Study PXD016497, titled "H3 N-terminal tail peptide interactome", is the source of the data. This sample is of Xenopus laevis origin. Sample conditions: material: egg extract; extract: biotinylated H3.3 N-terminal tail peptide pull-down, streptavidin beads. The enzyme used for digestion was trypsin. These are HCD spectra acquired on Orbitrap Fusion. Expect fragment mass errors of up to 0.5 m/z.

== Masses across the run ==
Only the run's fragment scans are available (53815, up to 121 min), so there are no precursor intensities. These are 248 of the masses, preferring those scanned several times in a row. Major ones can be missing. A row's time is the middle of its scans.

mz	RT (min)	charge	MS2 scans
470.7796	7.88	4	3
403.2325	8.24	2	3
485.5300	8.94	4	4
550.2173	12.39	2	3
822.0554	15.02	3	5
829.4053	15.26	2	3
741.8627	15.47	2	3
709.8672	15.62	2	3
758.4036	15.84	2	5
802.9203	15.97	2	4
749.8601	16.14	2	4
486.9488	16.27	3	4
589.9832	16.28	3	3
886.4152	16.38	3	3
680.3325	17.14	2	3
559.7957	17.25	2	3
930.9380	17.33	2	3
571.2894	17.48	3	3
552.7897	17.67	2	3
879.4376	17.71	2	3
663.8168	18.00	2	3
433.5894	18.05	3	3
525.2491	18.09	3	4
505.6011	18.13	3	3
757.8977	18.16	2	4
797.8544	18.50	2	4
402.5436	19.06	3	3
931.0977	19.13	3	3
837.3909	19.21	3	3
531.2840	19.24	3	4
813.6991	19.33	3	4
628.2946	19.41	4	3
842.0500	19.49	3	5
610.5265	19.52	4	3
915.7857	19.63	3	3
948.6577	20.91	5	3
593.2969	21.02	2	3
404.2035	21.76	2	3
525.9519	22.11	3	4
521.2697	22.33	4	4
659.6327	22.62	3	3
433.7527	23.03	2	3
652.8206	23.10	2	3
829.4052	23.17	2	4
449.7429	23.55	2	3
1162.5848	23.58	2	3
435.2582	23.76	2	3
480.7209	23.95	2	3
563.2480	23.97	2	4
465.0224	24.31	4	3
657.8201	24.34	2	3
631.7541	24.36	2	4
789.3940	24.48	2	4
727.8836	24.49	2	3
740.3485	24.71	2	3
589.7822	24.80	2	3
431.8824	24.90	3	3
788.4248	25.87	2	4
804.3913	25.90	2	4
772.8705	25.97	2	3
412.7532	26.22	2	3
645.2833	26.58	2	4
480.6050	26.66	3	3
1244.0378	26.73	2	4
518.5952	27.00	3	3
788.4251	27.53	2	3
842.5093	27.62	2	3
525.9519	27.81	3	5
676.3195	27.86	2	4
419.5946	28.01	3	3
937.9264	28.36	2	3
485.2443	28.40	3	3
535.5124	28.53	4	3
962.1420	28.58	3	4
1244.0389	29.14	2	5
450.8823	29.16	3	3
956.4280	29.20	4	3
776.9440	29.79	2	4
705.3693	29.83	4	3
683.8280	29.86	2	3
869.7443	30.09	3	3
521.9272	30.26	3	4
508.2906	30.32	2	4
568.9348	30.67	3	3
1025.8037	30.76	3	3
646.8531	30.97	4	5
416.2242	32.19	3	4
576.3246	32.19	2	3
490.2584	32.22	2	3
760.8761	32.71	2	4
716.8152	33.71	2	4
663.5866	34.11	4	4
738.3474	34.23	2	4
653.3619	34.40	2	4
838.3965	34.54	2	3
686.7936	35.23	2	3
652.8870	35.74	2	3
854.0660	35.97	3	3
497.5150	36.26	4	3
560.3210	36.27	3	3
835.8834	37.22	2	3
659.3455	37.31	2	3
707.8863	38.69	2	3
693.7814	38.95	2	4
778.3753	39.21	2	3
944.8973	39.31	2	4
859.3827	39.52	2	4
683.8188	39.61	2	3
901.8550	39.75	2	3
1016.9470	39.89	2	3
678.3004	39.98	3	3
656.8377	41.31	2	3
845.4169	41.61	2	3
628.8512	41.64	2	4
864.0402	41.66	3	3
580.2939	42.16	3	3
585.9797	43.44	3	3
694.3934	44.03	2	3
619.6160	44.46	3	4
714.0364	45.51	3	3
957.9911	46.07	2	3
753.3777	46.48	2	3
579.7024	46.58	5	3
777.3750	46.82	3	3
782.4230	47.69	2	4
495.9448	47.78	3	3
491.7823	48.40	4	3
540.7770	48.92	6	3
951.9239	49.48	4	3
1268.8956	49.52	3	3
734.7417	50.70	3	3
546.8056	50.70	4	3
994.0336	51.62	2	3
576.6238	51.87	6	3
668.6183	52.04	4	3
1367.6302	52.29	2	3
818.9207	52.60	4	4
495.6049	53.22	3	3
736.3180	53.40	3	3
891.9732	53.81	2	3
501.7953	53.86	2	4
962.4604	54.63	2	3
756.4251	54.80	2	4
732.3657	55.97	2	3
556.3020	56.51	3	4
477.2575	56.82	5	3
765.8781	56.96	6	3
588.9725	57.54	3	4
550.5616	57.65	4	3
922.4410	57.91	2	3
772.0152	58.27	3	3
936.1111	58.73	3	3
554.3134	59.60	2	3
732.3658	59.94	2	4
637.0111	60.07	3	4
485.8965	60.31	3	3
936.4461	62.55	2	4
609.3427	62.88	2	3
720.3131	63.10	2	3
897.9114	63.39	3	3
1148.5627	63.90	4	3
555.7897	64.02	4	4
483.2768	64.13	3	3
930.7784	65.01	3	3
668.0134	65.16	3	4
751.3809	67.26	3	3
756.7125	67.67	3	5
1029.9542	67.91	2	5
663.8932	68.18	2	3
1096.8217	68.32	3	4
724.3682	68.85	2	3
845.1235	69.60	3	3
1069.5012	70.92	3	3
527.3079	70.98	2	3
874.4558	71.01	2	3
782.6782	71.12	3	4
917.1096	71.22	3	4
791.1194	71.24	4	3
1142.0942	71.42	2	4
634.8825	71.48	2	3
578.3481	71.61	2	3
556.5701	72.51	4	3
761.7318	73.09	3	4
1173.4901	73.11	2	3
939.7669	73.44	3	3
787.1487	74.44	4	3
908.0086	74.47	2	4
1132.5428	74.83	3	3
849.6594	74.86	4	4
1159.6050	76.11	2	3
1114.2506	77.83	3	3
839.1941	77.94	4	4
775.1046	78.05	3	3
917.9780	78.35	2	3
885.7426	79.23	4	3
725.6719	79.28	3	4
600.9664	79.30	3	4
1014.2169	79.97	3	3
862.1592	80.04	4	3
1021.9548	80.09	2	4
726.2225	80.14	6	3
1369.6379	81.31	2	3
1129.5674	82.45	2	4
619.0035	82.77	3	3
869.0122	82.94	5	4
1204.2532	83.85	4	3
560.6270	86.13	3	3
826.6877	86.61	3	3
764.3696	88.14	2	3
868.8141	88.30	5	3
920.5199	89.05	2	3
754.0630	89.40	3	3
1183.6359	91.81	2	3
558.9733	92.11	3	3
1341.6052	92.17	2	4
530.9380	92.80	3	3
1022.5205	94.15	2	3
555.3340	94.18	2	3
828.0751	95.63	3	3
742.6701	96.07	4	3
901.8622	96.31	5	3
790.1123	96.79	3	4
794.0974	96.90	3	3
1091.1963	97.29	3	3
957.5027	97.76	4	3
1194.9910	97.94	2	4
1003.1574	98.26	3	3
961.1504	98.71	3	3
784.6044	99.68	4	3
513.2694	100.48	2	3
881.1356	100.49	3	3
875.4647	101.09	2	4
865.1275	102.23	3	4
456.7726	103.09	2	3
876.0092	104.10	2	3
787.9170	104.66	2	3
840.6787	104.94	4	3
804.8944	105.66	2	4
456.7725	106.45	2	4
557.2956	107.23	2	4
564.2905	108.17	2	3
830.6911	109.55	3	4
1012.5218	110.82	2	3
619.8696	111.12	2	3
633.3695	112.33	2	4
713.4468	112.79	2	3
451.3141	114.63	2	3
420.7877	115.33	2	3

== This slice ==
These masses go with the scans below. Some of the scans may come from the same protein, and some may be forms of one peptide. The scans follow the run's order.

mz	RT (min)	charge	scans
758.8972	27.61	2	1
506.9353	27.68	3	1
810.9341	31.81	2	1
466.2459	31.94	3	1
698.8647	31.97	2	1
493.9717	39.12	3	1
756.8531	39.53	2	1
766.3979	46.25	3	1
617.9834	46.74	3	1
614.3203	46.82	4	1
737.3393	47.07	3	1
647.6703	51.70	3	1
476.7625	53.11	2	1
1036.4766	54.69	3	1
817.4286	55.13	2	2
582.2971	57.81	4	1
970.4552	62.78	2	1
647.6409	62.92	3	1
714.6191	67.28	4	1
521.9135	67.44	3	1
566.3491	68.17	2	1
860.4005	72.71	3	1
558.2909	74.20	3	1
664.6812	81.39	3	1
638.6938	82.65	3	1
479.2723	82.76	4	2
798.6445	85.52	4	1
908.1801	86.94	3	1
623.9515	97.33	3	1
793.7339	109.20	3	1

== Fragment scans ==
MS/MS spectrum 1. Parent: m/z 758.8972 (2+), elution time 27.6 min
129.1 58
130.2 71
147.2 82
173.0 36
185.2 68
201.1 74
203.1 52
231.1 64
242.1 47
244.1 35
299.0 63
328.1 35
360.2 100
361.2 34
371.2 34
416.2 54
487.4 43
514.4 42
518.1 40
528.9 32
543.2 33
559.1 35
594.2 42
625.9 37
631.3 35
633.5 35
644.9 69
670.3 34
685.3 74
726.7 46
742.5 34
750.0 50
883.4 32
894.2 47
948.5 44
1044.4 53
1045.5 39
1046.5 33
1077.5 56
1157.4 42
Plausible peptides:
#1 TEEIANDIIKENK - confident
Protein: Alanine--tRNA ligase (LOC100158432, B1WBD3)
Annotated peaks:
129.1 58 y1-H2O
130.2 71 none
147.2 82 y1
173.0 36 none
185.2 68 none
201.1 74 none
203.1 52 a2
231.1 64 b2
242.1 47 none
244.1 35 none
299.0 63 none
328.1 35 none
360.2 100 b3
361.2 34 b3 iso1
371.2 34 none
416.2 54 none
487.4 43 y8++
514.4 42 none
518.1 40 y4
528.9 32 none
543.2 33 none
559.1 35 none
594.2 42 none
625.9 37 none
631.3 35 y5
633.5 35 none
644.9 69 none
670.3 34 none
685.3 74 none
726.7 46 none
742.5 34 none
750.0 50 precursor-H2O++
883.4 32 none
894.2 47 none
948.5 44 none
1044.4 53 y9
1045.5 39 y9 iso1
1046.5 33 none
1077.5 56 none
1157.4 42 y10

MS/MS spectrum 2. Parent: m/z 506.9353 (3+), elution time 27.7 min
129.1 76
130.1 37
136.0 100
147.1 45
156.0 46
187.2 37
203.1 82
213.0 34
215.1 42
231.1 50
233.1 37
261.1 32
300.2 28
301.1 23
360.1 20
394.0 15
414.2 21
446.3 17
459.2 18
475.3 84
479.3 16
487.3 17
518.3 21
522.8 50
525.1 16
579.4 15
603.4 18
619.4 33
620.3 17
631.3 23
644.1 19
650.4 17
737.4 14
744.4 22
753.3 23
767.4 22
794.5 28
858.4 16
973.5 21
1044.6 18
Plausible peptides:
#1 TEEIANDIIKENK picked at isotope +2 - confident
Protein: Alanine--tRNA ligase (LOC100158432, B1WBD3)
Annotated peaks:
129.1 76 y1-H2O
130.1 37 none
136.0 100 none
147.1 45 y1
156.0 46 none
187.2 37 none
203.1 82 a2
213.0 34 b2-H2O
215.1 42 none
231.1 50 b2
233.1 37 none
261.1 32 y2
300.2 28 none
301.1 23 none
360.1 20 b3
394.0 15 none
414.2 21 none
446.3 17 none
459.2 18 none
475.3 84 none
479.3 16 none
487.3 17 y8++
518.3 21 y4
522.8 50 y9++
525.1 16 none
579.4 15 y10++
603.4 18 none
619.4 33 none
620.3 17 none
631.3 23 y5
644.1 19 y11++
650.4 17 none
737.4 14 none
744.4 22 y6
753.3 23 none
767.4 22 none
794.5 28 none
858.4 16 none
973.5 21 y8
1044.6 18 y9

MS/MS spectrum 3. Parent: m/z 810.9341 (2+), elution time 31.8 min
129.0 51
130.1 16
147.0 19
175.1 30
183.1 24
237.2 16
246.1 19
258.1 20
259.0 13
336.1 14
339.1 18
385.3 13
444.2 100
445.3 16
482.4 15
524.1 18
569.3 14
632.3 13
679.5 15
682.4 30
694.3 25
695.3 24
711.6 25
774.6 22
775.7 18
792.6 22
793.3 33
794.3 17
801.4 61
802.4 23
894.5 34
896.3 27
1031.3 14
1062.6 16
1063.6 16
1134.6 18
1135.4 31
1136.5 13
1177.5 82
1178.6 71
Plausible peptides:
#1 LDRPPDTPAVDPTVK - confident
Protein: Chromodomain helicase DNA binding protein 4 L homeolog isoform X1 (chd4.L, A0A8J0T5U5)
Annotated peaks:
129.0 51 y1-H2O
130.1 16 none
147.0 19 y1
175.1 30 none
183.1 24 none
237.2 16 none
246.1 19 y2
258.1 20 none
259.0 13 none
336.1 14 none
339.1 18 none
385.3 13 none
444.2 100 y4
445.3 16 y4 iso1
482.4 15 b9++ or b4
524.1 18 none
569.3 14 none
632.3 13 none
679.5 15 none
682.4 30 none
694.3 25 b6
695.3 24 none
711.6 25 none
774.6 22 none
775.7 18 none
792.6 22 none
793.3 33 none
794.3 17 none
801.4 61 precursor-H2O++
802.4 23 none
894.5 34 none
896.3 27 none
1031.3 14 none
1062.6 16 none
1063.6 16 none
1134.6 18 none
1135.4 31 none
1136.5 13 none
1177.5 82 b11
1178.6 71 b11 iso1

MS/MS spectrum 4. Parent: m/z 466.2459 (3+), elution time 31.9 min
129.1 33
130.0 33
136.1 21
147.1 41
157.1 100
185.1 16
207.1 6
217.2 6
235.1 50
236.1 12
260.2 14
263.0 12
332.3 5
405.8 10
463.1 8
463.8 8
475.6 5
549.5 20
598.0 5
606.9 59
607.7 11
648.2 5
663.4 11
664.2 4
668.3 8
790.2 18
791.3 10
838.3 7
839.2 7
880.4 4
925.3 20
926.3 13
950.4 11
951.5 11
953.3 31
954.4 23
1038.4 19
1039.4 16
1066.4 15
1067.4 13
Plausible peptides:
#1 AIDFAERNGYIK - confident
Protein: Large ribosomal subunit protein uL2 (rpl8, P41116)
Annotated peaks:
129.1 33 y1-H2O
130.0 33 none
136.1 21 imm. Y
147.1 41 y1
157.1 100 a2
185.1 16 b2
207.1 6 none
217.2 6 none
235.1 50 none
236.1 12 none
260.2 14 y2
263.0 12 none
332.3 5 none
405.8 10 none
463.1 8 y4-NH3
463.8 8 none
475.6 5 y8++
549.5 20 y9++
598.0 5 none
606.9 59 y10++
607.7 11 none
648.2 5 none
663.4 11 y11++
664.2 4 none
668.3 8 none
790.2 18 none
791.3 10 none
838.3 7 none
839.2 7 none
880.4 4 none
925.3 20 none
926.3 13 none
950.4 11 y8
951.5 11 none
953.3 31 none
954.4 23 none
1038.4 19 none
1039.4 16 none
1066.4 15 none
1067.4 13 none

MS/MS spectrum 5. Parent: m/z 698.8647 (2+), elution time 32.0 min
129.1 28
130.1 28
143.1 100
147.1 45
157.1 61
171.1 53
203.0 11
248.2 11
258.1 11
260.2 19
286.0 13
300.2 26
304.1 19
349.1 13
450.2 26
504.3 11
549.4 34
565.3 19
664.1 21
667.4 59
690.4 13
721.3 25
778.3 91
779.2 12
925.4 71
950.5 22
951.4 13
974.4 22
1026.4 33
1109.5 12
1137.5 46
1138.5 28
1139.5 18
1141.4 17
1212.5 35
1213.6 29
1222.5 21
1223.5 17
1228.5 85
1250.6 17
The same neutral mass as scan 4, in a different charge state and at about the same time. Recurring here: that scan's y1, y2, y8 and y9++.
Plausible peptides:
#1 AIDFAERNGYIK - confident
Protein: Large ribosomal subunit protein uL2 (rpl8, P41116)
Annotated peaks:
129.1 28 y1-H2O
130.1 28 none
143.1 100 none
147.1 45 y1
157.1 61 a2
171.1 53 none
203.0 11 none
248.2 11 none
258.1 11 none
260.2 19 y2
286.0 13 none
300.2 26 b3
304.1 19 none
349.1 13 none
450.2 26 none
504.3 11 none
549.4 34 y9++
565.3 19 none
664.1 21 none
667.4 59 none
690.4 13 none
721.3 25 none
778.3 91 none
779.2 12 none
925.4 71 none
950.5 22 y8
951.4 13 y8 iso1
974.4 22 b9
1026.4 33 none
1109.5 12 a10
1137.5 46 b10
1138.5 28 b10 iso1
1139.5 18 none
1141.4 17 none
1212.5 35 y10
1213.6 29 y10 iso1
1222.5 21 none
1223.5 17 none
1228.5 85 none
1250.6 17 b11

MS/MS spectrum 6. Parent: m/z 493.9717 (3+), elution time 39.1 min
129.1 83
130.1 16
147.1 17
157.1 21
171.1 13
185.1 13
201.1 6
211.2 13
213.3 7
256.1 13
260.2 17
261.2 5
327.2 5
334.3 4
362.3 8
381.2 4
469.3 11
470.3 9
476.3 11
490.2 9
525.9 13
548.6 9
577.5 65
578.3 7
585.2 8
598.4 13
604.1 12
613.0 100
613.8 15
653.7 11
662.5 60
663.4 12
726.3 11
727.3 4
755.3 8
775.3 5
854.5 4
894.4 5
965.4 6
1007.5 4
Plausible peptides:
#1 GVVAGGGRIDKPILK - confident
Protein: Large ribosomal subunit protein uL2 (rpl8, P41116)
Annotated peaks:
129.1 83 a2 or y1-H2O
130.1 16 none
147.1 17 y1
157.1 21 b2
171.1 13 none
185.1 13 none
201.1 6 none
211.2 13 none
213.3 7 none
256.1 13 b3
260.2 17 y2
261.2 5 none
327.2 5 b4
334.3 4 none
362.3 8 none
381.2 4 none
469.3 11 none
470.3 9 y4
476.3 11 none
490.2 9 none
525.9 13 none
548.6 9 y10++
577.5 65 y11++
578.3 7 none
585.2 8 none
598.4 13 y5
604.1 12 none
613.0 100 y12++
613.8 15 none
653.7 11 none
662.5 60 y13++
663.4 12 none
726.3 11 none
727.3 4 none
755.3 8 none
775.3 5 none
854.5 4 none
894.4 5 none
965.4 6 none
1007.5 4 none

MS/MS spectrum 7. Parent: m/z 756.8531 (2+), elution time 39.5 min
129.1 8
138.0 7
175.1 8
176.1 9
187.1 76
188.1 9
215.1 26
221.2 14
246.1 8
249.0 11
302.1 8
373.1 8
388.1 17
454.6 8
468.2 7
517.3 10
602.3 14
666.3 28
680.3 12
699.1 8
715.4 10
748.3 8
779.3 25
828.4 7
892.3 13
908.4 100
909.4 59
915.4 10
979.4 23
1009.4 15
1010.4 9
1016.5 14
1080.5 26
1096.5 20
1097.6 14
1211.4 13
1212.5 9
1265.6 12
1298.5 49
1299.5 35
Plausible peptides:
#1 TLSDSTPMYEGVGR - confident
Protein: Prefoldin subunit 1 (pfdn1.L, A0A1L8GXE1)
Annotated peaks:
129.1 8 none
138.0 7 none
175.1 8 y1
176.1 9 none
187.1 76 a2
188.1 9 none
215.1 26 b2
221.2 14 none
246.1 8 none
249.0 11 none
302.1 8 b3
373.1 8 none
388.1 17 y4
454.6 8 y8++
468.2 7 none
517.3 10 y5
602.3 14 none
666.3 28 none
680.3 12 y6
699.1 8 none
715.4 10 none
748.3 8 none
779.3 25 none
828.4 7 none
892.3 13 none
908.4 100 y8
909.4 59 y8 iso1
915.4 10 none
979.4 23 none
1009.4 15 y9
1010.4 9 y9 iso1
1016.5 14 none
1080.5 26 none
1096.5 20 y10
1097.6 14 y10 iso1
1211.4 13 y11
1212.5 9 y11 iso1
1265.6 12 none
1298.5 49 y12
1299.5 35 y12 iso1

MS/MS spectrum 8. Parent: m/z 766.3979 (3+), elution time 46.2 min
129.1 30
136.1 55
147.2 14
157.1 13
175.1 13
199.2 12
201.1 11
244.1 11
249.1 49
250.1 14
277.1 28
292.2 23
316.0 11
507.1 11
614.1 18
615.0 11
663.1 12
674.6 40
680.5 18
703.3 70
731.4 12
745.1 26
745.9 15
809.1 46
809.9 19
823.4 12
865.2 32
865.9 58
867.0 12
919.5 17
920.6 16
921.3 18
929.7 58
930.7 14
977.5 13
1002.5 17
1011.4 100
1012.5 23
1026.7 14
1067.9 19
Plausible peptides:
#1 YLYQLQETEKEDLIREAR - probable
Protein: U5 small nuclear ribonucleoprotein 200 kDa helicase (snrnp200.S, A0A1L8GS40)
Annotated peaks:
129.1 30 none
136.1 55 imm. Y
147.2 14 none
157.1 13 y1-H2O
175.1 13 y1
199.2 12 none
201.1 11 none
244.1 11 none
249.1 49 a2
250.1 14 none
277.1 28 b2
292.2 23 none
316.0 11 none
507.1 11 none
614.1 18 none
615.0 11 none
663.1 12 none
674.6 40 y16+++
680.5 18 y11++
703.3 70 none
731.4 12 none
745.1 26 y12++
745.9 15 none
809.1 46 y13++
809.9 19 none
823.4 12 none
865.2 32 none
865.9 58 y14++
867.0 12 none
919.5 17 none
920.6 16 none
921.3 18 none
929.7 58 y15++
930.7 14 none
977.5 13 none
1002.5 17 none
1011.4 100 y16++
1012.5 23 none
1026.7 14 b16++
1067.9 19 y17++

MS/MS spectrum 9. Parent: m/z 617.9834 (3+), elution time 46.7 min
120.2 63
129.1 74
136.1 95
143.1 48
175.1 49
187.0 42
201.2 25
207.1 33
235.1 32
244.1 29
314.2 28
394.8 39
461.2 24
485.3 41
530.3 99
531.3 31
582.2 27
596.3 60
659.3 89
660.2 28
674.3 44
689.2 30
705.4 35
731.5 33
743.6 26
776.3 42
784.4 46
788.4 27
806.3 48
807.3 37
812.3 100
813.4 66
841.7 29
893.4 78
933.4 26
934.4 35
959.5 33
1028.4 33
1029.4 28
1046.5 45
Plausible peptides:
#1 AVIRENEFSFEGNAIR - confident
Protein: Chromodomain helicase DNA binding protein 4 L homeolog isoform X1 (chd4.L, A0A8J0T5U5)
Annotated peaks:
120.2 63 imm. F
129.1 74 none
136.1 95 none
143.1 48 a2
175.1 49 y1
187.0 42 none
201.2 25 none
207.1 33 none
235.1 32 none
244.1 29 none
314.2 28 none
394.8 39 none
461.2 24 none
485.3 41 none
530.3 99 y5
531.3 31 y5 iso1
582.2 27 none
596.3 60 none
659.3 89 y6
660.2 28 y6 iso1
674.3 44 none
689.2 30 none
705.4 35 none
731.5 33 none
743.6 26 none
776.3 42 none
784.4 46 none
788.4 27 y7-H2O
806.3 48 y7
807.3 37 none
812.3 100 b7
813.4 66 b7 iso1
841.7 29 y14++
893.4 78 y8
933.4 26 none
934.4 35 none
959.5 33 b8
1028.4 33 none
1029.4 28 none
1046.5 45 b9

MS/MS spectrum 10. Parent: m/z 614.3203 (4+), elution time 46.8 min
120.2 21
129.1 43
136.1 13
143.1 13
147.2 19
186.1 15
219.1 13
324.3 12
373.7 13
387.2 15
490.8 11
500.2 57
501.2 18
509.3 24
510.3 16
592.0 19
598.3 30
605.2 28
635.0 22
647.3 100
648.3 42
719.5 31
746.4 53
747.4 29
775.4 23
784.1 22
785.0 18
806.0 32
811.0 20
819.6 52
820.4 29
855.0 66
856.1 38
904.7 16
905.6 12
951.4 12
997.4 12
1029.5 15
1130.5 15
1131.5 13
Plausible peptides:
#1 RTELFVAAEGIHTGQFVYCGKK - confident
Protein: Large ribosomal subunit protein uL2 (rpl8, P41116)
Annotated peaks:
120.2 21 none
129.1 43 a1
136.1 13 imm. Y
143.1 13 none
147.2 19 y1
186.1 15 none
219.1 13 none
324.3 12 b5++
373.7 13 b6++
387.2 15 b3
490.8 11 none
500.2 57 b4
501.2 18 b4 iso1
509.3 24 b9++
510.3 16 none
592.0 19 none
598.3 30 y5
605.2 28 none
635.0 22 none
647.3 100 b5
648.3 42 b5 iso1
719.5 31 y13++
746.4 53 b6
747.4 29 b6 iso1
775.4 23 y14-NH3++ or y14-H2O++
784.1 22 y14++
785.0 18 none
806.0 32 b15++
811.0 20 none
819.6 52 y15++
820.4 29 none
855.0 66 y16++
856.1 38 none
904.7 16 y17++
905.6 12 none
951.4 12 none
997.4 12 none
1029.5 15 y9
1130.5 15 y10
1131.5 13 none

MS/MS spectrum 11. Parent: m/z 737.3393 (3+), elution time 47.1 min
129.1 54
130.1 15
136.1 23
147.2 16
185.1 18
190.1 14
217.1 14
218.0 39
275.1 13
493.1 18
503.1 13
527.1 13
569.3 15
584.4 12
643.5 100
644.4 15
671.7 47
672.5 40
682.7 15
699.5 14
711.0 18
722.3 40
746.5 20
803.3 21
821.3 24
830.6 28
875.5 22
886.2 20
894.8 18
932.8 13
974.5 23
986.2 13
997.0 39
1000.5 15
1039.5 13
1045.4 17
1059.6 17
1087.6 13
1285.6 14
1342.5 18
Plausible peptides:
#1 NCGFESETPSLEGLREENAK - confident
Protein: Arginine--tRNA ligase, cytoplasmic (rars1.S, A0A1L8GVE9)
Annotated peaks:
129.1 54 y1-H2O
130.1 15 none
136.1 23 none
147.2 16 y1
185.1 18 none
190.1 14 a2
217.1 14 none
218.0 39 y2 or b2
275.1 13 b3
493.1 18 none
503.1 13 none
527.1 13 b10++
569.3 15 none
584.4 12 none
643.5 100 none
644.4 15 none
671.7 47 y12++
672.5 40 none
682.7 15 none
699.5 14 y19+++
711.0 18 none
722.3 40 y13++
746.5 20 y6
803.3 21 none
821.3 24 y15-H2O++
830.6 28 y15++
875.5 22 b16++
886.2 20 none
894.8 18 y16++
932.8 13 none
974.5 23 none
986.2 13 none
997.0 39 y18++ or b18++
1000.5 15 none
1039.5 13 y19-H2O++
1045.4 17 y9
1059.6 17 none
1087.6 13 none
1285.6 14 none
1342.5 18 y12

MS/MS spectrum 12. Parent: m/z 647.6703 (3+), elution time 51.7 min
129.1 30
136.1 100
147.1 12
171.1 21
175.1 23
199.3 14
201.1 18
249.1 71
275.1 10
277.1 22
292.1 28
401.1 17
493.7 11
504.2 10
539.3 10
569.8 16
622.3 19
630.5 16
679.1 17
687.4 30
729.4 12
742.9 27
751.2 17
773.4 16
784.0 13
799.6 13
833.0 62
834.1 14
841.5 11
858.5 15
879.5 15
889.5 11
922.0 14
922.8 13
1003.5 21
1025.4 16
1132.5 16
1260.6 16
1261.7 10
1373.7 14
Compared with scan 8, the neutral mass is about 356.18 Da lighter. Recurring here: scan 8's b2 and y1. Moved by the same mass, divided by the ion's charge: scan 8's y14++ to 687.4 (y11++ here), y15++ to 751.2 (y12++ here), y16++ to 833.0 (y13++ here), y17++ to 889.5 (y14++ here).
Plausible peptides:
#1 YLYQLQETEKEDLIR - confident
Protein: U5 small nuclear ribonucleoprotein 200 kDa helicase (snrnp200.S, A0A1L8GS40)
Annotated peaks:
129.1 30 none
136.1 100 imm. Y
147.1 12 none
171.1 21 none
175.1 23 y1
199.3 14 none
201.1 18 y3++
249.1 71 a2
275.1 10 none
277.1 22 b2
292.1 28 none
401.1 17 y3
493.7 11 y8-NH3++ or y8-H2O++
504.2 10 none
539.3 10 none
569.8 16 none
622.3 19 y10-NH3++ or y10-H2O++
630.5 16 none
679.1 17 none
687.4 30 y11++
729.4 12 none
742.9 27 y12-NH3++ or y12-H2O++
751.2 17 y12++
773.4 16 y6
784.0 13 none
799.6 13 none
833.0 62 y13++
834.1 14 none
841.5 11 none
858.5 15 none
879.5 15 none
889.5 11 y14++
922.0 14 none
922.8 13 none
1003.5 21 y8
1025.4 16 none
1132.5 16 y9
1260.6 16 y10
1261.7 10 y10 iso1
1373.7 14 y11

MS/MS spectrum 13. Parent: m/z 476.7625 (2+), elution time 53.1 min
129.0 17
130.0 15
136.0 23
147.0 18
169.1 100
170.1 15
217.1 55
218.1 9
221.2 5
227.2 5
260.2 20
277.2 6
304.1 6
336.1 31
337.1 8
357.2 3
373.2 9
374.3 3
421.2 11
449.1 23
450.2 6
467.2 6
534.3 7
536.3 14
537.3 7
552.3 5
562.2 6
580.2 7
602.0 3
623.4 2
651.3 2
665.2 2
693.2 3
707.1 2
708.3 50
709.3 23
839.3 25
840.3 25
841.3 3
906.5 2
Plausible peptides:
#1 LMGDYLLK - confident
Protein: MGC82778 protein (znrd2.L, Q6GNI8)
Annotated peaks:
129.0 17 y1-H2O
130.0 15 none
136.0 23 imm. Y
147.0 18 y1
169.1 100 none
170.1 15 none
217.1 55 a2
218.1 9 none
221.2 5 none
227.2 5 b2-H2O
260.2 20 y2
277.2 6 none
304.1 6 none
336.1 31 none
337.1 8 none
357.2 3 none
373.2 9 y3
374.3 3 y3 iso1
421.2 11 none
449.1 23 none
450.2 6 none
467.2 6 none
534.3 7 none
536.3 14 y4
537.3 7 none
552.3 5 a5
562.2 6 b5-H2O
580.2 7 b5
602.0 3 none
623.4 2 none
651.3 2 y5
665.2 2 a6
693.2 3 b6
707.1 2 none
708.3 50 y6
709.3 23 y6 iso1
839.3 25 y7
840.3 25 none
841.3 3 none
906.5 2 none

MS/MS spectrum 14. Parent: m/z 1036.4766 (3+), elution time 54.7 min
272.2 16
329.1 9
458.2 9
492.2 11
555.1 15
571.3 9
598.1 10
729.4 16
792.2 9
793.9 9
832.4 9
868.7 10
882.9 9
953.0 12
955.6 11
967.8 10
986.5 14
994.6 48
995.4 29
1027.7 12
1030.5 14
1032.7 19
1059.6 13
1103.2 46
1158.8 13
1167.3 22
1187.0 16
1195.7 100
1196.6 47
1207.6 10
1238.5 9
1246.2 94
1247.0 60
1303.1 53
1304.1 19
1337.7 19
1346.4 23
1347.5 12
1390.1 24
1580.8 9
Plausible peptides:
#1 VDNSSLTGESEPQTRSPDFTN(+0.98)DNPLETR - unlikely
#2 VDNSSLTGESEPQ(+0.98)TRSPDFTNDNPLETR - unlikely
Protein: a variant or close relative of Sodium/potassium-transporting ATPase subunit alpha-1 (atp1a1, Q92123), if the peptide is right
Annotated peaks (top candidate):
272.2 16 none
329.1 9 b3
458.2 9 none
492.2 11 none
555.1 15 y14+++
571.3 9 none
598.1 10 none
729.4 16 y6
792.2 9 none
793.9 9 none
832.4 9 none
868.7 10 none
882.9 9 y15++
953.0 12 none
955.6 11 none
967.8 10 none
986.5 14 none
994.6 48 y17++
995.4 29 none
1027.7 12 none
1030.5 14 precursor-H2O+++
1032.7 19 none
1059.6 13 y18++
1103.2 46 y19++
1158.8 13 none
1167.3 22 y20++
1187.0 16 y21-H2O++
1195.7 100 y21++
1196.6 47 none
1207.6 10 y10
1238.5 9 none
1246.2 94 y22++
1247.0 60 none
1303.1 53 y23++
1304.1 19 none
1337.7 19 y24-H2O++
1346.4 23 y24++
1347.5 12 none
1390.1 24 y25++
1580.8 9 none

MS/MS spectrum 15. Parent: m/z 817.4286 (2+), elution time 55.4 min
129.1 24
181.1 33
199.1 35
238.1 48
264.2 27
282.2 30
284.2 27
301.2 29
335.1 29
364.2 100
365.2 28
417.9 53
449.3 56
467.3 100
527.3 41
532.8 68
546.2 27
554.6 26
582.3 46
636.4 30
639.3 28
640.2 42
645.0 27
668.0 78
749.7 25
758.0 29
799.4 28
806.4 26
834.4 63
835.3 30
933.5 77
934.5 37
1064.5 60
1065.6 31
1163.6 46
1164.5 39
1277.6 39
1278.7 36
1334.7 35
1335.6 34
Plausible peptides: none found

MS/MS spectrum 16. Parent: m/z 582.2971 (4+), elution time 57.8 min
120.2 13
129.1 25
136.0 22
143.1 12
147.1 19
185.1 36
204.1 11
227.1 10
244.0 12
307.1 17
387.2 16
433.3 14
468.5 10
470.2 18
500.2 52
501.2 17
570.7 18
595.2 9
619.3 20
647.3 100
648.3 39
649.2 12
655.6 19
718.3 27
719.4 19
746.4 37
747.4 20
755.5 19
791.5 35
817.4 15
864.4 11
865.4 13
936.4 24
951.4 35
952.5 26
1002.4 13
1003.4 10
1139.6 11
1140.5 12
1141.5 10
Compared with scan 10, the neutral mass is about 128.09 Da lighter. Shared peaks include that scan's b3, b4, b5, b6 and y1. Shifted by that mass, divided by the ion's charge: that scan's y5 to 470.2 (y4 here), y10 to 1002.4 (y9 here), y13++ to 655.6 (y12++ here), y15++ to 755.5 (y14++ here).
Plausible peptides:
#1 RTELFVAAEGIHTGQFVYCGK - confident
Protein: Large ribosomal subunit protein uL2 (rpl8, P41116)
Annotated peaks:
120.2 13 none
129.1 25 a1
136.0 22 imm. Y
143.1 12 none
147.1 19 y1
185.1 36 none
204.1 11 y2
227.1 10 none
244.0 12 none
307.1 17 y3
387.2 16 b3
433.3 14 none
468.5 10 none
470.2 18 y4
500.2 52 b4
501.2 17 b4 iso1
570.7 18 y10++
595.2 9 none
619.3 20 a5
647.3 100 b5
648.3 39 b5 iso1
649.2 12 none
655.6 19 y12++
718.3 27 none
719.4 19 none
746.4 37 b6
747.4 20 b6 iso1
755.5 19 y14++
791.5 35 none
817.4 15 b7
864.4 11 none
865.4 13 none
936.4 24 none
951.4 35 none
952.5 26 none
1002.4 13 y9
1003.4 10 y9 iso1
1139.6 11 none
1140.5 12 none
1141.5 10 none

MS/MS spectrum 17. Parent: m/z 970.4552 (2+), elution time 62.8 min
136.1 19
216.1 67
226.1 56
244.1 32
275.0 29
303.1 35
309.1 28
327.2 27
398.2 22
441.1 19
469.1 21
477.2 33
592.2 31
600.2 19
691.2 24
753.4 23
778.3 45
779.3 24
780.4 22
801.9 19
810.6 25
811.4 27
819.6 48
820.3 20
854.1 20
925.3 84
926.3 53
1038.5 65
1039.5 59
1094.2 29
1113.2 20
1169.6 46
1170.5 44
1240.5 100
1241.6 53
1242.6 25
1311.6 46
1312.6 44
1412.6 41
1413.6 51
Plausible peptides:
#1 SQSPQTAAMIFSVDSDAGK - confident
Protein: Alanine--tRNA ligase (LOC100158432, B1WBD3)
Annotated peaks:
136.1 19 none
216.1 67 b2
226.1 56 none
244.1 32 none
275.0 29 a3 or y3
303.1 35 b3
309.1 28 none
327.2 27 none
398.2 22 none
441.1 19 none
469.1 21 none
477.2 33 y5
592.2 31 y6
600.2 19 none
691.2 24 y7
753.4 23 b8-H2O
778.3 45 y8
779.3 24 y8 iso1
780.4 22 none
801.9 19 none
810.6 25 y16-H2O++
811.4 27 none
819.6 48 y16++
820.3 20 none
854.1 20 y17-H2O++
925.3 84 y9
926.3 53 y9 iso1
1038.5 65 y10
1039.5 59 none
1094.2 29 none
1113.2 20 none
1169.6 46 y11
1170.5 44 none
1240.5 100 y12
1241.6 53 y12 iso1
1242.6 25 none
1311.6 46 y13
1312.6 44 y13 iso1
1412.6 41 y14
1413.6 51 none

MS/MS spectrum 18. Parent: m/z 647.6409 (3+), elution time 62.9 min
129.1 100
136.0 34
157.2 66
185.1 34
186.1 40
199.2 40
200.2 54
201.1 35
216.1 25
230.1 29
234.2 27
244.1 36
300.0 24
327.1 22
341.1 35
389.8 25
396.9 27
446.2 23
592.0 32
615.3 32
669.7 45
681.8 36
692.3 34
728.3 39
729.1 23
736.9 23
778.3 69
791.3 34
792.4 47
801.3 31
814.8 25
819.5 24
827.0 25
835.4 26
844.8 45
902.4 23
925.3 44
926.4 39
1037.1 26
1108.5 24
Plausible peptides:
#1 SQSPQTAAMIFSVDSDAGK picked at isotope +1 - probable
Protein: Alanine--tRNA ligase (LOC100158432, B1WBD3)
Annotated peaks:
129.1 100 y1-H2O
136.0 34 none
157.2 66 none
185.1 34 none
186.1 40 y2-H2O
199.2 40 none
200.2 54 none
201.1 35 none
216.1 25 b2
230.1 29 none
234.2 27 none
244.1 36 none
300.0 24 none
327.1 22 none
341.1 35 none
389.8 25 y8++
396.9 27 none
446.2 23 none
592.0 32 y6
615.3 32 none
669.7 45 none
681.8 36 none
692.3 34 none
728.3 39 none
729.1 23 none
736.9 23 none
778.3 69 y8
791.3 34 none
792.4 47 none
801.3 31 none
814.8 25 none
819.5 24 y16++
827.0 25 none
835.4 26 none
844.8 45 none
902.4 23 b9
925.3 44 y9
926.4 39 none
1037.1 26 none
1108.5 24 none

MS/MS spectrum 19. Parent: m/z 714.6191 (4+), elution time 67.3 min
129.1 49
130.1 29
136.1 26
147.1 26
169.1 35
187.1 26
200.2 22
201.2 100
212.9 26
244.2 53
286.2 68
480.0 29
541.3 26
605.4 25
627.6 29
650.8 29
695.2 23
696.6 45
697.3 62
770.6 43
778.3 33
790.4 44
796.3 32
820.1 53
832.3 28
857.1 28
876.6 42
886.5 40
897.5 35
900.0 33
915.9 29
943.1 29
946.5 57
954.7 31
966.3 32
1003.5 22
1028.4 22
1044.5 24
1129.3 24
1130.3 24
Plausible peptides:
#1 DLGLAQDSATDTKSPTPLGSLAHQIYR - probable
Protein: 3-hydroxyisobutyrate dehydrogenase (XELAEV_18031001mg, A0A974HFC4)
Annotated peaks:
129.1 49 none
130.1 29 none
136.1 26 imm. Y
147.1 26 none
169.1 35 none
187.1 26 none
200.2 22 b4++
201.2 100 a2
212.9 26 none
244.2 53 none
286.2 68 b3
480.0 29 none
541.3 26 none
605.4 25 none
627.6 29 none
650.8 29 none
695.2 23 b7-H2O
696.6 45 none
697.3 62 none
770.6 43 y14++
778.3 33 none
790.4 44 none
796.3 32 y22+++
820.1 53 y23+++
832.3 28 none
857.1 28 none
876.6 42 none
886.5 40 none
897.5 35 b18-H2O++
900.0 33 none
915.9 29 none
943.1 29 none
946.5 57 none
954.7 31 none
966.3 32 none
1003.5 22 none
1028.4 22 y19++
1044.5 24 y9
1129.3 24 none
1130.3 24 none

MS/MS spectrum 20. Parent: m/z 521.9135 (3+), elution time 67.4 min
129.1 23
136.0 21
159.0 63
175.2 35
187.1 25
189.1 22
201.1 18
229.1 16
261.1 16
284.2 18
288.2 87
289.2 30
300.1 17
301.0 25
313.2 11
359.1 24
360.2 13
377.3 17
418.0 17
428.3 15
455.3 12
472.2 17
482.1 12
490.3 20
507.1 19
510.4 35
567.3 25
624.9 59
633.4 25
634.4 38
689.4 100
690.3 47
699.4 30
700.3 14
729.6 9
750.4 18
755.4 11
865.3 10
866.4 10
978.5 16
Plausible peptides:
#1 DAEDNIREMLMAR - confident
Protein: Prefoldin subunit 1 (pfdn1.L, A0A1L8GXE1)
Annotated peaks:
129.1 23 none
136.0 21 none
159.0 63 a2
175.2 35 y1
187.1 25 b2
189.1 22 y3++
201.1 18 none
229.1 16 y2-NH3
261.1 16 none
284.2 18 none
288.2 87 a3
289.2 30 none
300.1 17 none
301.0 25 none
313.2 11 none
359.1 24 y3-H2O
360.2 13 none
377.3 17 y3
418.0 17 none
428.3 15 none
455.3 12 none
472.2 17 b8++ or y4-H2O
482.1 12 none
490.3 20 y4
507.1 19 none
510.4 35 y8++
567.3 25 y9++
624.9 59 y10++
633.4 25 none
634.4 38 none
689.4 100 y11++
690.3 47 none
699.4 30 none
700.3 14 none
729.6 9 none
750.4 18 y6
755.4 11 none
865.3 10 none
866.4 10 none
978.5 16 none

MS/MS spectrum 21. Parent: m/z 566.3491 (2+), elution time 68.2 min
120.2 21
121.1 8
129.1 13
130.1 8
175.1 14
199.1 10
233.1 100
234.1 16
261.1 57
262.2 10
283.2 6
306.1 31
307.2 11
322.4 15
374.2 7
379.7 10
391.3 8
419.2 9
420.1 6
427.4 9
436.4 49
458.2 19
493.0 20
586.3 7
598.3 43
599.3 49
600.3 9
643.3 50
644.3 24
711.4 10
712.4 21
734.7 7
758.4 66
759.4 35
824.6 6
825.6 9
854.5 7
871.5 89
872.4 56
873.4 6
Plausible peptides:
#1 LFLTHFLLK - possible
Protein: Nucleolar MIF4G domain-containing protein 1 (XELAEV_18030680mg, A0A974HEY5), if the peptide is right
Annotated peaks:
120.2 21 imm. F
121.1 8 none
129.1 13 y1-H2O
130.1 8 none
175.1 14 none
199.1 10 none
233.1 100 a2
234.1 16 none
261.1 57 b2
262.2 10 none
283.2 6 none
306.1 31 none
307.2 11 none
322.4 15 none
374.2 7 b3
379.7 10 y6++
391.3 8 none
419.2 9 none
420.1 6 none
427.4 9 y7-H2O++
436.4 49 y7++
458.2 19 none
493.0 20 none
586.3 7 none
598.3 43 none
599.3 49 none
600.3 9 none
643.3 50 none
644.3 24 none
711.4 10 none
712.4 21 none
734.7 7 none
758.4 66 y6
759.4 35 none
824.6 6 none
825.6 9 none
854.5 7 none
871.5 89 y7
872.4 56 none
873.4 6 none

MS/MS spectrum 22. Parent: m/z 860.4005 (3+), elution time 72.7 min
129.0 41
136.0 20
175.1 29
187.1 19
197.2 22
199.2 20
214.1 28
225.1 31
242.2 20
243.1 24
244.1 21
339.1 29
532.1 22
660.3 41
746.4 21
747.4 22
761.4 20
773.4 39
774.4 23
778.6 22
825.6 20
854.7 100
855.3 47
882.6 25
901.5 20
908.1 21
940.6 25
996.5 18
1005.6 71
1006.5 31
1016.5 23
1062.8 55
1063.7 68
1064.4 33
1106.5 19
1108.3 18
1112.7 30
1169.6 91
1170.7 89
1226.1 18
Plausible peptides:
#1 QLNVDMDLERMETEQGEAFAPR - probable
Protein: U5 small nuclear ribonucleoprotein 200 kDa helicase (snrnp200.S, A0A1L8GS40)
Annotated peaks:
129.0 41 none
136.0 20 none
175.1 29 y1
187.1 19 none
197.2 22 none
199.2 20 none
214.1 28 a2
225.1 31 b2-NH3
242.2 20 b2
243.1 24 none
244.1 21 none
339.1 29 b3-NH3
532.1 22 none
660.3 41 none
746.4 21 none
747.4 22 y7
761.4 20 y13++
773.4 39 none
774.4 23 none
778.6 22 none
825.6 20 none
854.7 100 precursor-H2O+++
855.3 47 none
882.6 25 y15++
901.5 20 a8
908.1 21 b15-H2O++
940.6 25 none
996.5 18 y17-H2O++
1005.6 71 y17++
1006.5 31 none
1016.5 23 none
1062.8 55 y18++
1063.7 68 none
1064.4 33 none
1106.5 19 none
1108.3 18 none
1112.7 30 y19++
1169.6 91 y20++
1170.7 89 none
1226.1 18 y21++

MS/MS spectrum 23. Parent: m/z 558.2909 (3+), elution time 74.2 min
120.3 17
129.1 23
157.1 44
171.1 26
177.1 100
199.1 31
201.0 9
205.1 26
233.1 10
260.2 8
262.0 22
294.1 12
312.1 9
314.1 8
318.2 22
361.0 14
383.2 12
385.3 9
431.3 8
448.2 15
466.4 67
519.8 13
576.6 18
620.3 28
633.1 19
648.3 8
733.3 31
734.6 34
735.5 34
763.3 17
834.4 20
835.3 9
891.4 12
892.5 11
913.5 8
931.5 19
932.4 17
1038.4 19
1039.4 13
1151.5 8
Plausible peptides:
#1 GFGFILFKDAESVDK - confident
Protein: a variant or close relative of Heterogeneous nuclear ribonucleoprotein A/B (hnrnpab.S, Q6GM69)
Annotated peaks:
120.3 17 none
129.1 23 y1-H2O
157.1 44 none
171.1 26 none
177.1 100 a2
199.1 31 none
201.0 9 none
205.1 26 b2
233.1 10 none
260.2 8 none
262.0 22 b3 or y2
294.1 12 none
312.1 9 none
314.1 8 none
318.2 22 b6++
361.0 14 none
383.2 12 none
385.3 9 none
431.3 8 none
448.2 15 y4
466.4 67 none
519.8 13 y9++
576.6 18 y10++
620.3 28 none
633.1 19 y11++
648.3 8 y6
733.3 31 none
734.6 34 y13++
735.5 34 none
763.3 17 y7
834.4 20 none
835.3 9 none
891.4 12 y8
892.5 11 none
913.5 8 none
931.5 19 none
932.4 17 none
1038.4 19 y9
1039.4 13 y9 iso1
1151.5 8 y10

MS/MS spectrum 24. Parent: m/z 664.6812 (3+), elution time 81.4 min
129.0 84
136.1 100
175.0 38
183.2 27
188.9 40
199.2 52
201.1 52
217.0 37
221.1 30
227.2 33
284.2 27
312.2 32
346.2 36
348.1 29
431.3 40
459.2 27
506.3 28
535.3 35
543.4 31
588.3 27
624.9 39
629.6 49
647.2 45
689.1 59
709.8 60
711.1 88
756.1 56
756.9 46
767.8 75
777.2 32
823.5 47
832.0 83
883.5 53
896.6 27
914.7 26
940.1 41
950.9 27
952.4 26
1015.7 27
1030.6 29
Plausible peptides:
#1 (+42.01)-ASEELYEVEQIIDKRK - probable
Protein: Chromodomain Y-like protein isoform X1 (cdyl.S, A0A1L8FS80)
Annotated peaks:
129.0 84 y1-H2O
136.1 100 imm. Y
175.0 38 none
183.2 27 b2-H2O
188.9 40 none
199.2 52 none
201.1 52 b2
217.0 37 none
221.1 30 none
227.2 33 none
284.2 27 none
312.2 32 none
346.2 36 none
348.1 29 none
431.3 40 y3
459.2 27 b4
506.3 28 y8-H2O++ or y12-H2O+++
535.3 35 none
543.4 31 none
588.3 27 none
624.9 39 none
629.6 49 y10++
647.2 45 none
689.1 59 none
709.8 60 none
711.1 88 y11++
756.1 56 none
756.9 46 none
767.8 75 y12++
777.2 32 none
823.5 47 none
832.0 83 y13++
883.5 53 none
896.6 27 y14++
914.7 26 b15-H2O++
940.1 41 y15++
950.9 27 none
952.4 26 none
1015.7 27 none
1030.6 29 none

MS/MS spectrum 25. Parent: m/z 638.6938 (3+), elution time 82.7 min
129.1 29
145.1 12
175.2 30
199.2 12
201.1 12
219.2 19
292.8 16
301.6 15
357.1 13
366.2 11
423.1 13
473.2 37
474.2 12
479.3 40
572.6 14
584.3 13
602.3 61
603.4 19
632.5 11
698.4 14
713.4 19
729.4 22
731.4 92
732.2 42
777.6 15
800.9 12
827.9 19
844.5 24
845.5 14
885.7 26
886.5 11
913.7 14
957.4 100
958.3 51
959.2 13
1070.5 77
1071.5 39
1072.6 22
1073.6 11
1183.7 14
Plausible peptides:
#1 SGDTVRLIDLLEEGLKR - confident
Protein: Arginine--tRNA ligase, cytoplasmic (rars1.S, A0A1L8GVE9)
Annotated peaks:
129.1 29 none
145.1 12 b2
175.2 30 y1
199.2 12 none
201.1 12 none
219.2 19 none
292.8 16 none
301.6 15 y5++
357.1 13 none
366.2 11 y6++
423.1 13 none
473.2 37 y4
474.2 12 y4 iso1
479.3 40 y8++ or b9++
572.6 14 none
584.3 13 y5-H2O or y10-H2O++
602.3 61 y5
603.4 19 y5 iso1
632.5 11 none
698.4 14 none
713.4 19 y6-H2O
729.4 22 b7
731.4 92 y6
732.2 42 y6 iso1
777.6 15 y13++
800.9 12 none
827.9 19 y14++
844.5 24 y7
845.5 14 y7 iso1
885.7 26 y15++
886.5 11 none
913.7 14 none
957.4 100 b9
958.3 51 b9 iso1
959.2 13 none
1070.5 77 b10
1071.5 39 b10 iso1
1072.6 22 none
1073.6 11 none
1183.7 14 b11

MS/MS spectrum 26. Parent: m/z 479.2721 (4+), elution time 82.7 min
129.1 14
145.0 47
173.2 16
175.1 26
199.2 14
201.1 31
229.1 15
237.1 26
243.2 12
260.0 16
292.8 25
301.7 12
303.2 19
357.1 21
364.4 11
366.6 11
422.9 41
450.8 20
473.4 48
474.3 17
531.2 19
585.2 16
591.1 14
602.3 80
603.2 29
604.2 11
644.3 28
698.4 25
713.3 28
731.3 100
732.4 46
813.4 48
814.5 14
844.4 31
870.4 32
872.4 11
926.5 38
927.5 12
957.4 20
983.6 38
The same neutral mass as scan 25, at another charge and at about the same time. Shared peaks include that scan's b2, y1, y4, y5, y5++, y6 and y7.
Plausible peptides:
#1 SGDTVRLIDLLEEGLKR - confident
Protein: Arginine--tRNA ligase, cytoplasmic (rars1.S, A0A1L8GVE9)
Annotated peaks:
129.1 14 none
145.0 47 b2
173.2 16 none
175.1 26 y1
199.2 14 none
201.1 31 none
229.1 15 none
237.1 26 y4++
243.2 12 none
260.0 16 b3
292.8 25 none
301.7 12 y5++
303.2 19 y2
357.1 21 none
364.4 11 none
366.6 11 none
422.9 41 y7++
450.8 20 none
473.4 48 y4
474.3 17 y4 iso1
531.2 19 none
585.2 16 none
591.1 14 none
602.3 80 y5
603.2 29 y5 iso1
604.2 11 none
644.3 28 none
698.4 25 none
713.3 28 y6-H2O
731.3 100 y6
732.4 46 y6 iso1
813.4 48 none
814.5 14 none
844.4 31 y7
870.4 32 b16++
872.4 11 none
926.5 38 none
927.5 12 none
957.4 20 b9 or y8
983.6 38 none

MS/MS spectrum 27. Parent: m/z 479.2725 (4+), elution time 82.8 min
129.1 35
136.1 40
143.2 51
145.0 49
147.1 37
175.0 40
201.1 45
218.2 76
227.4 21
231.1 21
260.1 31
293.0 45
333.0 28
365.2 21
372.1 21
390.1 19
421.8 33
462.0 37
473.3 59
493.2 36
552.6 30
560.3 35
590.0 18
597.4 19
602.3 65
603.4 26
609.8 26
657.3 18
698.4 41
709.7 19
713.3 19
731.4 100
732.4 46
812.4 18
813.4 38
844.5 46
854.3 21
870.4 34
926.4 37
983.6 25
The same neutral mass as scan 25, at another charge and at about the same time. Recurring here: that scan's b2, y1, y4, y5, y6 and y7.
Plausible peptides:
#1 SGDTVRLIDLLEEGLKR - confident
Protein: Arginine--tRNA ligase, cytoplasmic (rars1.S, A0A1L8GVE9)
Annotated peaks:
129.1 35 none
136.1 40 none
143.2 51 none
145.0 49 b2
147.1 37 none
175.0 40 y1
201.1 45 none
218.2 76 none
227.4 21 none
231.1 21 none
260.1 31 b3
293.0 45 none
333.0 28 none
365.2 21 b7++
372.1 21 none
390.1 19 none
421.8 33 b8++
462.0 37 none
473.3 59 y4
493.2 36 none
552.6 30 y14+++
560.3 35 none
590.0 18 none
597.4 19 none
602.3 65 y5
603.4 26 y5 iso1
609.8 26 y16+++
657.3 18 b12++
698.4 41 none
709.7 19 none
713.3 19 y6-H2O or b13-NH3++
731.4 100 y6
732.4 46 y6 iso1
812.4 18 none
813.4 38 none
844.5 46 y7
854.3 21 none
870.4 34 b16++
926.4 37 none
983.6 25 none

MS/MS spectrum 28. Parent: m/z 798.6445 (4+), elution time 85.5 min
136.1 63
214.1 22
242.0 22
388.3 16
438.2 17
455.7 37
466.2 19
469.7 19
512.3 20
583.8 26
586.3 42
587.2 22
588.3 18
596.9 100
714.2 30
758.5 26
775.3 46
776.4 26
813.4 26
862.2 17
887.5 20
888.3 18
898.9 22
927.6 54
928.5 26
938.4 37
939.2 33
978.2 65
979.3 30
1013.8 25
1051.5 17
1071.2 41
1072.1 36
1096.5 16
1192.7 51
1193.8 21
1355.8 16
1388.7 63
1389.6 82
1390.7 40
Plausible peptides:
#1 YDRQPDYLDATGGTLHPYQLEGLNWLR - probable
Protein: Chromodomain helicase DNA binding protein 4 L homeolog isoform X1 (chd4.L, A0A8J0T5U5)
Annotated peaks:
136.1 63 imm. Y
214.1 22 none
242.0 22 none
388.3 16 b6++
438.2 17 none
455.7 37 none
466.2 19 none
469.7 19 b7++
512.3 20 none
583.8 26 b9++
586.3 42 none
587.2 22 none
588.3 18 none
596.9 100 none
714.2 30 none
758.5 26 y6
775.3 46 b6
776.4 26 b6 iso1
813.4 26 none
862.2 17 none
887.5 20 y7
888.3 18 none
898.9 22 y15++
927.6 54 y16++
928.5 26 none
938.4 37 b7
939.2 33 none
978.2 65 y17++
979.3 30 none
1013.8 25 y18++
1051.5 17 b8
1071.2 41 y19++
1072.1 36 none
1096.5 16 b19++
1192.7 51 none
1193.8 21 none
1355.8 16 none
1388.7 63 y11
1389.6 82 none
1390.7 40 none

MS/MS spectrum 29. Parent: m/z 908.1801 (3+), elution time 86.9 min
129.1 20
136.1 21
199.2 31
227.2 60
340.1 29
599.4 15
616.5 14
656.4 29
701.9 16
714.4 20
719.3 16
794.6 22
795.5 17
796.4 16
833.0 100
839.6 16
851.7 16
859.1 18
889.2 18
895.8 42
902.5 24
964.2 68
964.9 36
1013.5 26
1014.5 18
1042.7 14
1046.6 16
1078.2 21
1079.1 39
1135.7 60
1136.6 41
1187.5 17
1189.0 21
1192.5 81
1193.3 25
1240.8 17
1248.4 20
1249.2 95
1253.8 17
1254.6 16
Plausible peptides:
#1 LIILDEVHLLHDDRGPVLESLVAR - probable
Protein: U5 small nuclear ribonucleoprotein 200 kDa helicase (snrnp200.S, A0A1L8GS40)
Annotated peaks:
129.1 20 none
136.1 21 none
199.2 31 a2
227.2 60 b2
340.1 29 b3
599.4 15 none
616.5 14 none
656.4 29 y12++ or y6-H2O
701.9 16 none
714.4 20 y13++
719.3 16 y19+++
794.6 22 none
795.5 17 none
796.4 16 none
833.0 100 y22+++ or b14-H2O++
839.6 16 none
851.7 16 none
859.1 18 none
889.2 18 none
895.8 42 y16++
902.5 24 precursor-H2O+++
964.2 68 y17++
964.9 36 none
1013.5 26 y18++
1014.5 18 none
1042.7 14 none
1046.6 16 b9
1078.2 21 y19++
1079.1 39 none
1135.7 60 y20++
1136.6 41 none
1187.5 17 none
1189.0 21 none
1192.5 81 y21++
1193.3 25 none
1240.8 17 none
1248.4 20 none
1249.2 95 none
1253.8 17 none
1254.6 16 none

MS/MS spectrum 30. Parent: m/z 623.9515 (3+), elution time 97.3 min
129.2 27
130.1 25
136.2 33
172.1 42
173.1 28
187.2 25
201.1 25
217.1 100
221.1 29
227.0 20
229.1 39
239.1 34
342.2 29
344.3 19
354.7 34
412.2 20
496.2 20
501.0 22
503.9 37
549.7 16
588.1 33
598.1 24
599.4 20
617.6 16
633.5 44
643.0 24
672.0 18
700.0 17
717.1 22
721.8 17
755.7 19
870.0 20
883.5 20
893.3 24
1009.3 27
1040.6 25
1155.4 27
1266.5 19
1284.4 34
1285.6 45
Plausible peptides:
#1 MLDLLEDFMEHEGYK - confident
Protein: Chromodomain helicase DNA binding protein 4 L homeolog isoform X1 (chd4.L, A0A8J0T5U5)
Annotated peaks:
129.2 27 y1-H2O
130.1 25 none
136.2 33 imm. Y
172.1 42 none
173.1 28 none
187.2 25 none
201.1 25 none
217.1 100 a2
221.1 29 none
227.0 20 b2-H2O
229.1 39 none
239.1 34 none
342.2 29 none
344.3 19 none
354.7 34 none
412.2 20 none
496.2 20 y4
501.0 22 none
503.9 37 none
549.7 16 none
588.1 33 none
598.1 24 none
599.4 20 none
617.6 16 none
633.5 44 y5
643.0 24 y10++
672.0 18 none
700.0 17 none
717.1 22 none
721.8 17 none
755.7 19 y12++
870.0 20 y14++
883.5 20 none
893.3 24 y7
1009.3 27 none
1040.6 25 none
1155.4 27 y9
1266.5 19 none
1284.4 34 y10
1285.6 45 none

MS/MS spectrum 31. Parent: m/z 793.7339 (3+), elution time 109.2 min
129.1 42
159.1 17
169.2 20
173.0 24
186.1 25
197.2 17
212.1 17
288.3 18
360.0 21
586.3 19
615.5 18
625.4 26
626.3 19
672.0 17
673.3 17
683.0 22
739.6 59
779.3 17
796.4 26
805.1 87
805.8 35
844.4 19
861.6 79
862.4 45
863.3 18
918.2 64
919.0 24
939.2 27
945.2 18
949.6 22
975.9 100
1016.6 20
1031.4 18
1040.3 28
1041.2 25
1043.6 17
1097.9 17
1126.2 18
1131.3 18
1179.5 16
Plausible peptides:
#1 GAGDEDLLMLDIYAIEELRSR - confident
Protein: Alanine--tRNA ligase (LOC100158432, B1WBD3)
Annotated peaks:
129.1 42 b2
159.1 17 none
169.2 20 none
173.0 24 none
186.1 25 b3
197.2 17 none
212.1 17 none
288.3 18 none
360.0 21 none
586.3 19 none
615.5 18 none
625.4 26 y10++
626.3 19 none
672.0 17 none
673.3 17 none
683.0 22 y11++
739.6 59 y12++ or b14++
779.3 17 none
796.4 26 none
805.1 87 y13++
805.8 35 none
844.4 19 none
861.6 79 y14++
862.4 45 none
863.3 18 none
918.2 64 y15++
919.0 24 none
939.2 27 none
945.2 18 none
949.6 22 none
975.9 100 y16++
1016.6 20 none
1031.4 18 none
1040.3 28 y17++
1041.2 25 none
1043.6 17 none
1097.9 17 y18++
1126.2 18 y19++
1131.3 18 none
1179.5 16 none

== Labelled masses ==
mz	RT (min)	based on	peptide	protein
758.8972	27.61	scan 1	TEEIANDIIKENK	Alanine--tRNA ligase (B1WBD3)
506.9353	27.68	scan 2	TEEIANDIIKENK picked at isotope +2	Alanine--tRNA ligase (B1WBD3)
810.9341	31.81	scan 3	LDRPPDTPAVDPTVK	chd4.L
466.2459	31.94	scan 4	AIDFAERNGYIK	rpl8
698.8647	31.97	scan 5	AIDFAERNGYIK	rpl8
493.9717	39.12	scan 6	GVVAGGGRIDKPILK	rpl8
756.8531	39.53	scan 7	TLSDSTPMYEGVGR	pfdn1.L
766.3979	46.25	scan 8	YLYQLQETEKEDLIREAR	snrnp200.S
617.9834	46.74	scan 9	AVIRENEFSFEGNAIR	chd4.L
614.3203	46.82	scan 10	RTELFVAAEGIHTGQFVYCGKK	rpl8
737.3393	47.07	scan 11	NCGFESETPSLEGLREENAK	rars1.S
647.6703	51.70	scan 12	YLYQLQETEKEDLIR	snrnp200.S
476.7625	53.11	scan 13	LMGDYLLK	znrd2.L
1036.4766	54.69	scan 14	VDNSSLTGESEPQTRSPDFTN(+0.98)DNPLETR (only a guess)	a variant or close relative of atp1a1, if the peptide is right
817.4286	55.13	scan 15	not assigned	-
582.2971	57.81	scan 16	RTELFVAAEGIHTGQFVYCGK	rpl8
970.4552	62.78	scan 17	SQSPQTAAMIFSVDSDAGK	Alanine--tRNA ligase (B1WBD3)
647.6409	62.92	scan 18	SQSPQTAAMIFSVDSDAGK picked at isotope +1	Alanine--tRNA ligase (B1WBD3)
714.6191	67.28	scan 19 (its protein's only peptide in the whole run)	DLGLAQDSATDTKSPTPLGSLAHQIYR	3-hydroxyisobutyrate dehydrogenase (A0A974HFC4) (rests on one peptide)
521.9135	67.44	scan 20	DAEDNIREMLMAR	pfdn1.L
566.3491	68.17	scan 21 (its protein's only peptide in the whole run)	LFLTHFLLK (uncertain)	Nucleolar MIF4G domain-containing protein 1 (A0A974HEY5), if the peptide is right (rests on one peptide)
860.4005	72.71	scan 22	QLNVDMDLERMETEQGEAFAPR	snrnp200.S
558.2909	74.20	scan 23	GFGFILFKDAESVDK	a variant or close relative of hnrnpab.S
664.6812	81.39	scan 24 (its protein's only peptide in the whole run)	(+42.01)-ASEELYEVEQIIDKRK	cdyl.S (rests on one peptide)
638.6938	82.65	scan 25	SGDTVRLIDLLEEGLKR	rars1.S
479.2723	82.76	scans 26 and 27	SGDTVRLIDLLEEGLKR	rars1.S
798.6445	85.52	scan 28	YDRQPDYLDATGGTLHPYQLEGLNWLR	chd4.L
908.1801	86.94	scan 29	LIILDEVHLLHDDRGPVLESLVAR	snrnp200.S
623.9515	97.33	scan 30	MLDLLEDFMEHEGYK	chd4.L
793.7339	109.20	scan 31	GAGDEDLLMLDIYAIEELRSR	Alanine--tRNA ligase (B1WBD3)

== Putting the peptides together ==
- Scans 1, 2, 17, 18 and 31: 3 peptides of Alanine--tRNA ligase (LOC100158432, B1WBD3). These scans cover residues 456-476, 652-664 and 880-898 of its 968 residues.
- Scans 3, 9, 28 and 30: 4 peptides of Chromodomain helicase DNA binding protein 4 L homeolog isoform X1 (chd4.L, A0A8J0T5U5). These scans cover residues 688-729, 805-820 and 1069-1083 of its 1894 residues.
- Scans 4, 5, 6, 10 and 16: 4 peptides of Large ribosomal subunit protein uL2 (rpl8, P41116). These scans cover residues 31-42, 72-93 and 167-181 of its 257 residues.
- Scans 7 and 20: 2 peptides of Prefoldin subunit 1 (pfdn1.L, A0A1L8GXE1). These scans cover residues 53-66 and 107-119 of its 122 residues.
- Scans 8, 12, 22 and 29: 4 peptides of U5 small nuclear ribonucleoprotein 200 kDa helicase (snrnp200.S, A0A1L8GS40). These scans cover residues 359-376, 384-405 and 610-633 of its 2135 residues.
- Scans 11, 25, 26 and 27: 2 peptides of Arginine--tRNA ligase, cytoplasmic (rars1.S, A0A1L8GVE9). These scans cover residues 31-50 and 456-472 of its 660 residues.